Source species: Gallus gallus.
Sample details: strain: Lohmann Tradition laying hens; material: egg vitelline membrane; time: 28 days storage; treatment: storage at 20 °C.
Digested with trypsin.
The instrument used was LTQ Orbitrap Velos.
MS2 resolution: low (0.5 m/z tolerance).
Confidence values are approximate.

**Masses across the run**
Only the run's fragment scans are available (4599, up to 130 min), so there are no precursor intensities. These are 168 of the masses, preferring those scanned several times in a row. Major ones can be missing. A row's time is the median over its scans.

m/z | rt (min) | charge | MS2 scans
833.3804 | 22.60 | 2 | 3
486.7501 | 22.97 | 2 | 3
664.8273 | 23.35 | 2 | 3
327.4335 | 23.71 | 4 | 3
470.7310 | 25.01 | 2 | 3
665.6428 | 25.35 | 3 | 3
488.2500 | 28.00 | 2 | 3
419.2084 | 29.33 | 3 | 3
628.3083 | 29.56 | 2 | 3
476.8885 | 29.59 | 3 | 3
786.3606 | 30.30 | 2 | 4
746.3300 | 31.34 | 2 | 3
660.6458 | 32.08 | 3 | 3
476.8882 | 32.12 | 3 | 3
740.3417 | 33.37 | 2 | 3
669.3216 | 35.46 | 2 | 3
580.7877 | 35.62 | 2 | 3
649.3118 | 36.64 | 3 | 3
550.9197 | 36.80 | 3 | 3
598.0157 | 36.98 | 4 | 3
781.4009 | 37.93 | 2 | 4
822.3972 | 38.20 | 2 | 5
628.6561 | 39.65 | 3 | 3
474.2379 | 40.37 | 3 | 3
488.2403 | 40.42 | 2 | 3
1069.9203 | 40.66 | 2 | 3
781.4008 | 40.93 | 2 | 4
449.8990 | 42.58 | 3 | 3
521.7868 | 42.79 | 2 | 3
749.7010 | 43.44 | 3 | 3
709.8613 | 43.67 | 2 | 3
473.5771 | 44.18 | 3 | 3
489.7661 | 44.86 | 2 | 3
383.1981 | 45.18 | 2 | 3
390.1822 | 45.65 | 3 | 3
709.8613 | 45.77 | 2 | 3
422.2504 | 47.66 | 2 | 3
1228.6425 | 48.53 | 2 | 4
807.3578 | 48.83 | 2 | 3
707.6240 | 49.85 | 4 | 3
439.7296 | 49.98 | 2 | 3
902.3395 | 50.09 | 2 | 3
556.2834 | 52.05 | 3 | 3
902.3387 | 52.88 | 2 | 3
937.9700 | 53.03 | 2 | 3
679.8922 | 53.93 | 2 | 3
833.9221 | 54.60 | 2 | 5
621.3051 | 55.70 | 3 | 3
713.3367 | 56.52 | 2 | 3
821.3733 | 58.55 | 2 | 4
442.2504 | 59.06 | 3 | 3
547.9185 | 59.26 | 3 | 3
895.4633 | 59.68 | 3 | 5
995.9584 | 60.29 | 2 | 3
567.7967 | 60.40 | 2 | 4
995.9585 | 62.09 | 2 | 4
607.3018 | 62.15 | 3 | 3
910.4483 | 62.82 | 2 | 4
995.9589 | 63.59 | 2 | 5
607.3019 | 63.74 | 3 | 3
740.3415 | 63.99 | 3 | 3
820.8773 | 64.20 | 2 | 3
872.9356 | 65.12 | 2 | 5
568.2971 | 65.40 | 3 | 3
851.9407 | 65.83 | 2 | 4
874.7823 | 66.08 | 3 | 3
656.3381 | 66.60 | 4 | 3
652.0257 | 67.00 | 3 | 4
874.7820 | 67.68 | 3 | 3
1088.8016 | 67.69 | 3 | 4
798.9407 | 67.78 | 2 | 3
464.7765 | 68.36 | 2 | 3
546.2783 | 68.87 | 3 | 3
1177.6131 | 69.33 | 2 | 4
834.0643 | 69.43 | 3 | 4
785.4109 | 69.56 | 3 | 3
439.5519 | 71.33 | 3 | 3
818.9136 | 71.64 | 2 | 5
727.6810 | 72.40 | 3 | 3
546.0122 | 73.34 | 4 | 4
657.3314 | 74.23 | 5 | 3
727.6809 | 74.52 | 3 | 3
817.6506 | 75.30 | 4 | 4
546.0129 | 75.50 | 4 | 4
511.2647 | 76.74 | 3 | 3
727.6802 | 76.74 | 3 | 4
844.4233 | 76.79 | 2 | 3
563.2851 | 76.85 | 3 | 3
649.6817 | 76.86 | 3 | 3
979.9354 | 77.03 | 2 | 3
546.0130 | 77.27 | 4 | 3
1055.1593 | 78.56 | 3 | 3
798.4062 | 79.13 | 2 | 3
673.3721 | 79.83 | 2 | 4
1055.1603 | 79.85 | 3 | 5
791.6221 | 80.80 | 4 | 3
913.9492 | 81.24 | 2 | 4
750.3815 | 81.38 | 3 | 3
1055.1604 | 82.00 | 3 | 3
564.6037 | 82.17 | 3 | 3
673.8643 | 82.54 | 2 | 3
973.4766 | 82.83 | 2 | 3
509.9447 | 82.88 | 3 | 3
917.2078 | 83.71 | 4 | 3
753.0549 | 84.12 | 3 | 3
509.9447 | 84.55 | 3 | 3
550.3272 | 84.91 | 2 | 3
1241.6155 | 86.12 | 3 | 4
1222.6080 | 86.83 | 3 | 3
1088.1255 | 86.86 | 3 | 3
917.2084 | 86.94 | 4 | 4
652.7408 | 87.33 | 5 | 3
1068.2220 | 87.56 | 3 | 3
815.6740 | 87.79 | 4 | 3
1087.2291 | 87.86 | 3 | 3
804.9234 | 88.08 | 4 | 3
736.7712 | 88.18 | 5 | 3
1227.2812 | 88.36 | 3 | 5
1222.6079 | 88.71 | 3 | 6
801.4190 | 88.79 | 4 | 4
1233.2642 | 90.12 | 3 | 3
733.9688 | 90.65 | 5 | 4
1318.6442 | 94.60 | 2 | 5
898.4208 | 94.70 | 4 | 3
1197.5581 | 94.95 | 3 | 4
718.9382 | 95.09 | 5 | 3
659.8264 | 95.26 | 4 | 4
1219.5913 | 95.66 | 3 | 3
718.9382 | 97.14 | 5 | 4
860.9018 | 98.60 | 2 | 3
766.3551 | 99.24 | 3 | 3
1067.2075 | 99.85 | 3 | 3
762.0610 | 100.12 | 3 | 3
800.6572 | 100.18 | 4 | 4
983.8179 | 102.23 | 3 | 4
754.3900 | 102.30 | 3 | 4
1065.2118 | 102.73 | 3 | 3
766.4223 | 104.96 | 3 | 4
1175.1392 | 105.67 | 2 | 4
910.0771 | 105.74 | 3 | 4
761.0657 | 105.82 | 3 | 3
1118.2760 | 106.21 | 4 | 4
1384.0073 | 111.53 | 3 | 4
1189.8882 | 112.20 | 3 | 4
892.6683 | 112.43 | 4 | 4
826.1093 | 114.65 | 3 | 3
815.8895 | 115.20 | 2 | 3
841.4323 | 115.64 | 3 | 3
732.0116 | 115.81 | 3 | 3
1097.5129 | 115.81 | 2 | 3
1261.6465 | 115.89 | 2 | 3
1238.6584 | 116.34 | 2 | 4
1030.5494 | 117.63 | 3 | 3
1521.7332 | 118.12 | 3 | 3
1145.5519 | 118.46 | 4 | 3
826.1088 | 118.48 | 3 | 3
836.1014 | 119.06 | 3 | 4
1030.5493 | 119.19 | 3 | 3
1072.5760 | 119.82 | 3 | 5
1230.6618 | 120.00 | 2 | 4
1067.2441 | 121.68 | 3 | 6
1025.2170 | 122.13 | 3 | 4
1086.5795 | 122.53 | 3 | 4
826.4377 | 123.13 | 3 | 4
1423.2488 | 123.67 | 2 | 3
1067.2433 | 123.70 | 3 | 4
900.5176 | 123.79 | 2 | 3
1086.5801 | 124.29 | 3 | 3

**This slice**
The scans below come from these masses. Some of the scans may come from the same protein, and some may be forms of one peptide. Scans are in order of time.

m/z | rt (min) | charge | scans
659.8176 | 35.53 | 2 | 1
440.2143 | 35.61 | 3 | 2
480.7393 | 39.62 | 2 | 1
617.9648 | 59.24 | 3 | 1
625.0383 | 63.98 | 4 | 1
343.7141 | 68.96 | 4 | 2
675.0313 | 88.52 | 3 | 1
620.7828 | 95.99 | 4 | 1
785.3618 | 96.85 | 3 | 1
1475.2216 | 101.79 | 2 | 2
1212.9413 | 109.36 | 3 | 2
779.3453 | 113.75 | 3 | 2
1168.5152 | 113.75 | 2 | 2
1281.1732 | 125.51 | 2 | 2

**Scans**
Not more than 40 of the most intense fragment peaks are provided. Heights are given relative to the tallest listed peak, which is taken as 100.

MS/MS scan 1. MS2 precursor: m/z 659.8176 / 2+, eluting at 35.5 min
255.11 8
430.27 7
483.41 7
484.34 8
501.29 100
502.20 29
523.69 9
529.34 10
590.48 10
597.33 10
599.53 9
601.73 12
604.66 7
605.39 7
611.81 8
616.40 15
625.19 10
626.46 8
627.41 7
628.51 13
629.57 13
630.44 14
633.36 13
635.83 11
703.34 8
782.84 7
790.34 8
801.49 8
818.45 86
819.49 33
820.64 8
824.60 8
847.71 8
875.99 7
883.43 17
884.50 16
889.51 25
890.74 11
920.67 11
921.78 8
Marked peaks: b3 430.27, y5-H2O 483.41, y5-NH3 484.34, y5 501.29, y5 isotope 502.20, b4 or y6 616.40, y7 or b5 703.34, b6-NH3 801.49, b6 818.45, b6 isotope 819.49, y8 889.51
Peptide: SWRWSDGTAPR
Match probability: 0.99
Protein: Ovocleidin-17 (Q9PRS8)

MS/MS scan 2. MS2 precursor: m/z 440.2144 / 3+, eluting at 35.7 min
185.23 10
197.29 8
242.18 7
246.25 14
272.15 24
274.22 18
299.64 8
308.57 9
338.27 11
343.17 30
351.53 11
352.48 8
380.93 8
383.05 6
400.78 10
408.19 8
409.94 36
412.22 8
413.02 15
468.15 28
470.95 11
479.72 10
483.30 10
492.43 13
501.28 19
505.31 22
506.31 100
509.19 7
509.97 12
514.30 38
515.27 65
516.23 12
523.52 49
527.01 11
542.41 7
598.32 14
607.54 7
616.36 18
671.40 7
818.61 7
Marked peaks: y5-H2O 2+ 242.18, a2 246.25, y2 272.15, b2 274.22, y6 2+ or b4 2+ 308.57, y3 343.17, b6-H2O 2+ 400.78, b6 2+ 409.94, b3-H2O 412.22, b8-H2O 2+ 479.72, y5-H2O 483.30, y5 501.28, y9-H2O 2+ 514.30, b9-H2O 2+ 515.27, y9 2+ 523.52, b4-H2O or y6-H2O 598.32, y10-H2O 2+ 607.54, y6 or b4 616.36
Peptide: SWRWSDGTAPR
Match probability: 0.99
Protein: Ovocleidin-17 (Q9PRS8)

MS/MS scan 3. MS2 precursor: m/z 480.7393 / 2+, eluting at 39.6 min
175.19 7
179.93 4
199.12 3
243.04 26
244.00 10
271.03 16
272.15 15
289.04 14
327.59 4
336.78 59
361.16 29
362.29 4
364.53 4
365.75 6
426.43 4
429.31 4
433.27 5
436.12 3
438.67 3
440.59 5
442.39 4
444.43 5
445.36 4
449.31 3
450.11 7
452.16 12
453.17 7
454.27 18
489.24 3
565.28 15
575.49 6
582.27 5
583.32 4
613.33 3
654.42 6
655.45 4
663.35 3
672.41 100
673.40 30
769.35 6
Marked peaks: y1 175.19, b2-H2O 271.03, b2 289.04, y5 2+ 336.78, y2 361.16, y2 isotope 362.29, y4 575.49, b5-H2O 582.27, y5-H2O 654.42, y5 672.41, y5 isotope 673.40, b6-NH3 769.35
Peptide: QC(cam)PTLWR
Match probability: 0.98
Protein: Uromodulin (UMOD, A0A8V0ZX78)

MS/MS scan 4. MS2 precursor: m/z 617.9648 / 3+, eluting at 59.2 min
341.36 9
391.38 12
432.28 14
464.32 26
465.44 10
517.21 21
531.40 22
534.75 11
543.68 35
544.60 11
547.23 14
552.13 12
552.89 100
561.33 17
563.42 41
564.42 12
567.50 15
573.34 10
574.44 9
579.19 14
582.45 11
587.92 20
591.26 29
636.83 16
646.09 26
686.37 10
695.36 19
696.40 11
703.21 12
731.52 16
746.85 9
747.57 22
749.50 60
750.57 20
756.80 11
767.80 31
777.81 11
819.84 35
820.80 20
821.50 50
Marked peaks: no ion series assigned
Peptide: unknown

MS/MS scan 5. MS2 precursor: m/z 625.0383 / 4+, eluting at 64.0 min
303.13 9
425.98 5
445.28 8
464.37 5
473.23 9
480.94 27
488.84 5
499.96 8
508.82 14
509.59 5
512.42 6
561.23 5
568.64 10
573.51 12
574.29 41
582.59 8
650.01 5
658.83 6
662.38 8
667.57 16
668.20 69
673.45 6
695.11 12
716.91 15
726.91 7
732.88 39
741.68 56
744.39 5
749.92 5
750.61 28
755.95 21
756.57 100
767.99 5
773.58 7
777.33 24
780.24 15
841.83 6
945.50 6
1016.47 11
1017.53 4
Marked peaks: b3 303.13, y7 2+ 445.28, b8 2+ 473.23, y8 2+ 480.94, b9 2+ 508.82, b10-H2O 2+ 573.51, b10 2+ 582.59, y11-H2O 2+ 658.83, y5 662.38, y11 2+ 668.20, y17 3+ 695.11, y12 2+ 741.68, y13-H2O 2+ 767.99, y13 2+ 777.33, b8 945.50, b9 1016.47, b9 isotope 1017.53
Peptide: C(cam)AALRDEEAFTSWAARPC(cam)TER
Match probability: 0.99
Protein: Ovocleidin-17 (Q9PRS8)

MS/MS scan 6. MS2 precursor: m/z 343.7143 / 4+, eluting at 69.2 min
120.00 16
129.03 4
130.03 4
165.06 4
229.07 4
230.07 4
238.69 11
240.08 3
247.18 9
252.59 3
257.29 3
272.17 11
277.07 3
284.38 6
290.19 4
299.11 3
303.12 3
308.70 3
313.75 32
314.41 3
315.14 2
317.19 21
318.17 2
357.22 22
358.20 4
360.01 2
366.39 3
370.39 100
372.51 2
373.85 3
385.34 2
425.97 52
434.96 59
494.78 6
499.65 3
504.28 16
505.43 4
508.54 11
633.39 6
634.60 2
Marked peaks: imm. F 120.00, y6 3+ 247.18, y2 272.17, y5 2+ 313.75, b5 2+ 317.19, b3 357.22, b3 isotope 358.20, y6 2+ 370.39, b6 2+ 373.85, y3 385.34, y7-H2O 2+ 425.97, y7 2+ 434.96, b4 504.28, b4 isotope 505.43, y8 2+ 508.54, b5 633.39
Peptide: KEVFELLKIPR
Match probability: 0.99
Protein: Uromodulin (UMOD, A0A8V0ZX78)

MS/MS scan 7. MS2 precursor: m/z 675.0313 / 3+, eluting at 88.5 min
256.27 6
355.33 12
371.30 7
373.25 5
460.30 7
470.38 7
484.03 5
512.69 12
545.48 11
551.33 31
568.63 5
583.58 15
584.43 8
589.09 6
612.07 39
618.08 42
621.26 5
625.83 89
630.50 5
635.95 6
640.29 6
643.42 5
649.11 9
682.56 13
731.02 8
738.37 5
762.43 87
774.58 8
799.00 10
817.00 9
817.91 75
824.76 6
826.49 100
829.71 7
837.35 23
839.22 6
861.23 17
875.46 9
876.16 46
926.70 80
Marked peaks: b3-H2O 256.27, b4-H2O 355.33, y3 371.30, b4 373.25, y4 470.38, y8 2+ 484.03, y9 2+ 512.69, y14 3+ 551.33, y5 583.58, b11-H2O 2+ 589.09, y16 3+ 618.08, y11 2+ 625.83, b6-H2O 643.42, y6 682.56, b7 774.58, y14-H2O 2+ 817.00, y7 829.71, y15 2+ 875.46
Peptide: TATVQC(cam)LPEGHFVLVVPR
Match probability: 0.99
Protein: Zona pellucida glycoprotein 1 (ZP1, A0A8V0Z7G6)

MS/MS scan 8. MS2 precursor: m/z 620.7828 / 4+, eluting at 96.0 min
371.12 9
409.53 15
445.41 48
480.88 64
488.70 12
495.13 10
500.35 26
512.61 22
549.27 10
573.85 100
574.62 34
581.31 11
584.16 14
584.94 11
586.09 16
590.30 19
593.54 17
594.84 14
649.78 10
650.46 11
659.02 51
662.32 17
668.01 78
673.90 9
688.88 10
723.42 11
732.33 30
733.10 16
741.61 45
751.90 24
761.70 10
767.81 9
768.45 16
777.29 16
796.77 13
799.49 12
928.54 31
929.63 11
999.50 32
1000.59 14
Compared with scan 5, this peptide measures about 17.02 Da lighter. The peaks in common include that scan's y5, y7 2+, y8 2+, y12 2+ and y13 2+. Moved by the same mass, divided by the ion's charge: scan 5's b8 to 928.54, b9 to 999.50, b9 2+ to 500.35, b10 2+ to 573.85.
Marked peaks: y7 2+ 445.41, y8 2+ 480.88, b9 2+ 500.35, b10 2+ 573.85, b12-H2O 2+ or y11-H2O 2+ 659.02, y5 662.32, y11 2+ or b12 2+ 668.01, y12 2+ 741.61, b13-H2O 2+ 751.90, y13 2+ 777.29, b14 2+ 796.77, b7 799.49, b8 928.54, b8 isotope 929.63, b9 999.50, b9 isotope 1000.59
Peptide: C(pyrocam)AALRDEEAFTSWAARPC(cam)TER
Match probability: 0.65
Protein: Ovocleidin-17 (Q9PRS8), if the peptide is right

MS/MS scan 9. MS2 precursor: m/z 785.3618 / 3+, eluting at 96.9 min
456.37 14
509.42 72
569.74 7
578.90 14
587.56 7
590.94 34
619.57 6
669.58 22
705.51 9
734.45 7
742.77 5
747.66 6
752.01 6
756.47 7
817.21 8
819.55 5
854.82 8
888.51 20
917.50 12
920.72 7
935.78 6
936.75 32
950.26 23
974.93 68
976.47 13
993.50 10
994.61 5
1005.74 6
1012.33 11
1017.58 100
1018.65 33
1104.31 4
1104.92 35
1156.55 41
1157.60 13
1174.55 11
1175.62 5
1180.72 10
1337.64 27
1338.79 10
Marked peaks: y4 456.37, y9 2+ 509.42, b10-H2O 2+ 578.90, y10 2+ 590.94, y5 619.57, b11 2+ 669.58, y6 734.45, b7-H2O 819.55, y8 920.72, b16 2+ 950.26, b9-H2O 993.50, b9-H2O isotope 994.61, y9 1017.58, y9 isotope 1018.65, b19 2+ 1104.92, b10-H2O 1156.55, b10-H2O isotope 1157.60, b10 1174.55, b10 isotope 1175.62, y10 1180.72, b11 1337.64, b11 isotope 1338.79
Peptide: IATD(cam)ESYSSYYPDADYPLVK
Match probability: 0.15
Other candidates: (cam)-IATDESYSSYYPDADYPLVK, probability 0.10; IATDE(cam)SYSSYYPDADYPLVK, probability 0.10
Too few site-determining ions to place the modification firmly.
Protein: Zona pellucida glycoprotein 1 (ZP1, A0A8V0Z7G6), if the peptide is right

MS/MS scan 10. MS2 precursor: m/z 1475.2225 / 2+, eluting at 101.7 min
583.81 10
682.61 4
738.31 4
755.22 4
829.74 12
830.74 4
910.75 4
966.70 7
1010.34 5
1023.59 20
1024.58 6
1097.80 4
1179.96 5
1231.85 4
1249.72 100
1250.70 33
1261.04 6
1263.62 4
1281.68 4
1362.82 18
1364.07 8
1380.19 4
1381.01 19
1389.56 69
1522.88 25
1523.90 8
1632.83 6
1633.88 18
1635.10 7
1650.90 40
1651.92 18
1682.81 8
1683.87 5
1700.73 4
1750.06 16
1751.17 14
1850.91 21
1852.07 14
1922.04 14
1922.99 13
Relative to scan 7, this peptide measures about 926.36 Da heavier. Shared peaks include that scan's y6 and y7. Moved by the same mass: that scan's b7 to 1700.73 (b15 here).
Marked peaks: y6 682.61, b6-H2O 738.31, y7 829.74, y7 isotope 830.74, y8 966.70, b9-H2O 1010.34, y9 1023.59, y9 isotope 1024.58, y20 2+ 1097.80, y11 1249.72, y11 isotope 1250.70, y22 2+ 1261.04, b12-H2O 1281.68, y12 1362.82, y24-H2O 2+ 1380.19, y24 2+ 1389.56, y13 1522.88, y13 isotope 1523.90, y14-H2O 1632.83, y14-NH3 1633.88, y14 1650.90, y14 isotope 1651.92, b15-H2O 1682.81, b15 1700.73, y15 1750.06, y15 isotope 1751.17, y16 1850.91, y16 isotope 1852.07, y17 1922.04, y17 isotope 1922.99
Peptide: ATPC(cam)YYGNTATVQC(cam)LPEGHFVLVVPR
Match probability: 0.99
Protein: Zona pellucida glycoprotein 1 (ZP1, A0A8V0Z7G6)

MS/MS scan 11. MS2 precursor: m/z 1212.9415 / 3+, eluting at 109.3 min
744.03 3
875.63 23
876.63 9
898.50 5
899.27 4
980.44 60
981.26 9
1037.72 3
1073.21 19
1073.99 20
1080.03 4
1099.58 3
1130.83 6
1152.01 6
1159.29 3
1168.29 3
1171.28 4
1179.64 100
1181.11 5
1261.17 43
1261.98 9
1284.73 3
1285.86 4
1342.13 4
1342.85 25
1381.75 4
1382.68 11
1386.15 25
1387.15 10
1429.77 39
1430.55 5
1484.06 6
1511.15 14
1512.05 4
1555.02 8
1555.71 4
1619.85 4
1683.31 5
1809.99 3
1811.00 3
Marked peaks: y12 2+ 744.03, y7 875.63, y7 isotope 876.63, y15 2+ 898.50, y16 2+ 980.44, y17 2+ 1037.72, y18 2+ 1073.21, y27-H2O 3+ or y27-NH3 3+ 1073.99, b10-H2O 1099.58, y19 2+ 1130.83, y20 2+ 1179.64, y21 2+ 1261.17, y22 2+ 1342.13, b24 2+ 1381.75, y23 2+ 1386.15, y25 2+ 1511.15
Peptide: IATDESYSSYYPDADYPLVKVLRDPIYVEVR
Match probability: 0.90
Protein: Zona pellucida glycoprotein 1 (ZP1, A0A8V0Z7G6)

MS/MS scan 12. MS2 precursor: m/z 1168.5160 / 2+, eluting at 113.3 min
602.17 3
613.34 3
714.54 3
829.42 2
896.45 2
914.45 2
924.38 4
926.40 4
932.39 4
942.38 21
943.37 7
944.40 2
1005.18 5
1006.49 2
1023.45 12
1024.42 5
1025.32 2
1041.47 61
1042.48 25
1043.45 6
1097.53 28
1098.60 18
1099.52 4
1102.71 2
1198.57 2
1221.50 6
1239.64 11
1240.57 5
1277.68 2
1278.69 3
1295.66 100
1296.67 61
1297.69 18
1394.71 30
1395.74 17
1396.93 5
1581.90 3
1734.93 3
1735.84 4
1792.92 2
Marked peaks: b6 602.17, y5 613.34, y17 2+ 896.45, a9 914.45, b9-H2O 924.38, y8-NH3 926.40, b9 942.38, y19 2+ 1005.18, b10-H2O 1023.45, b10 1041.47, b10 isotope 1042.48, y10 1097.53, y10 isotope 1098.60, y11 1198.57, b12-H2O 1221.50, b12 1239.64, b12 isotope 1240.57, y12-H2O 1277.68, y12-NH3 1278.69, y12 1295.66, y12 isotope 1296.67, y13 1394.71, y13 isotope 1395.74, y16 1734.93
Peptide: DPDGC(cam)GPGWVPTPGGC(cam)LGFFSR
Match probability: 0.90
Protein: Ovocleidin-17 (Q9PRS8)

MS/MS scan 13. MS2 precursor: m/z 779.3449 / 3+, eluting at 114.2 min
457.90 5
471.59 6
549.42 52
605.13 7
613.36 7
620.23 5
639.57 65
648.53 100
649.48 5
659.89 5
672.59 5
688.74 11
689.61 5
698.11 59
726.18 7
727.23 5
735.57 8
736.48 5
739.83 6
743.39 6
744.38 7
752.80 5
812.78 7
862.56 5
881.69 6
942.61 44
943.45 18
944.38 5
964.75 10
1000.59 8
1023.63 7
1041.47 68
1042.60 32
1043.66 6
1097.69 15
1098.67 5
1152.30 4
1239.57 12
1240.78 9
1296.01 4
The same neutral mass as scan 12, in a different charge state. Recurring here: scan 12's b9, b10, b12, y5 and y10.
Marked peaks: y10 2+ 549.42, y5 613.36, b12 2+ 620.23, y12-H2O 2+ 639.57, y12 2+ 648.53, b13-H2O 2+ 659.89, y13 2+ 698.11, b17 2+ 862.56, b9 942.61, b19 2+ 964.75, y9 1000.59, b10 1041.47, b10 isotope 1042.60, y10 1097.69, y10 isotope 1098.67, b12 1239.57
Peptide: DPDGC(cam)GPGWVPTPGGC(cam)LGFFSR
Match probability: 0.90
Protein: Ovocleidin-17 (Q9PRS8)

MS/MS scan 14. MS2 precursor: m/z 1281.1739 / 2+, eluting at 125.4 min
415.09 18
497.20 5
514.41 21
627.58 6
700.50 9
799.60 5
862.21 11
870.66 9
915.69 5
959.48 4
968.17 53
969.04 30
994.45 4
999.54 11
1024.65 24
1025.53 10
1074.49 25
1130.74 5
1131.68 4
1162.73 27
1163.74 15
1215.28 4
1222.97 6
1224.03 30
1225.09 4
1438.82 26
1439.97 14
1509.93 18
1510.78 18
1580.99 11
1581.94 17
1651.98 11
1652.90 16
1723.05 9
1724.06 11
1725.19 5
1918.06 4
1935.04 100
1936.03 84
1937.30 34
Marked peaks: b4 514.41, b5 627.58, y6 700.50, y7 799.60, y16 2+ 862.21, y8 870.66, y18 2+ 968.17, y9 999.54, a10 or y19 2+ 1024.65, y20 2+ 1074.49, y21 2+ 1130.74, y10 1162.73, y10 isotope 1163.74, y22 2+ 1224.03, y12 1438.82, y12 isotope 1439.97, y13 1509.93, y13 isotope 1510.78, y14 1580.99, y15 1651.98, y16 1723.05, y16 isotope 1724.06, y18-NH3 1918.06, y18 1935.04, y18 isotope 1936.03
Peptide: DWLVIPDAAAAYIYEAVNKVSPR
Match probability: 0.99
Protein: Apovitellenin-1 (P02659)

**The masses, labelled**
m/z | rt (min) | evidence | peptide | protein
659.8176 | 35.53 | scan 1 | SWRWSDGTAPR | Ovocleidin-17 (Q9PRS8)
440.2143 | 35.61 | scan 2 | SWRWSDGTAPR | Ovocleidin-17 (Q9PRS8)
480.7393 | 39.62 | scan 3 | QC(cam)PTLWR | UMOD
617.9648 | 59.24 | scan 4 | unassigned | -
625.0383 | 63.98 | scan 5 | C(cam)AALRDEEAFTSWAARPC(cam)TER | Ovocleidin-17 (Q9PRS8)
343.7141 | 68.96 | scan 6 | KEVFELLKIPR | UMOD
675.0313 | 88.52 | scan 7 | TATVQC(cam)LPEGHFVLVVPR | ZP1
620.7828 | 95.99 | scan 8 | C(pyrocam)AALRDEEAFTSWAARPC(cam)TER (uncertain) | Ovocleidin-17 (Q9PRS8), if the peptide is right
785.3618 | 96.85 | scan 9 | IATD(cam)ESYSSYYPDADYPLVK (only a guess) | ZP1, if the peptide is right
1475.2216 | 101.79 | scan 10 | ATPC(cam)YYGNTATVQC(cam)LPEGHFVLVVPR | ZP1
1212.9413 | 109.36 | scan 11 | IATDESYSSYYPDADYPLVKVLRDPIYVEVR | ZP1
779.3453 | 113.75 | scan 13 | DPDGC(cam)GPGWVPTPGGC(cam)LGFFSR | Ovocleidin-17 (Q9PRS8)
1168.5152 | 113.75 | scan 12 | DPDGC(cam)GPGWVPTPGGC(cam)LGFFSR | Ovocleidin-17 (Q9PRS8)
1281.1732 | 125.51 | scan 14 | DWLVIPDAAAAYIYEAVNKVSPR | Apovitellenin-1 (P02659)

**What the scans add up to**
- Scans 1, 2, 5, 12 and 13: 3 peptides of Ovocleidin-17 (Q9PRS8). These scans cover residues 1-22, 87-97 and 113-133 of its 142 residues. Scan 8 may belong here too.
- Scans 3 and 6: 2 peptides of Uromodulin (UMOD, A0A8V0ZX78). These scans cover residues 99-109 and 339-345 of its 419 residues.
- Scans 7, 10 and 11: 3 peptides of Zona pellucida glycoprotein 1 (ZP1, A0A8V0Z7G6). These scans cover residues 679-704 and 822-852 of its 1100 residues. Scan 9 may belong here too.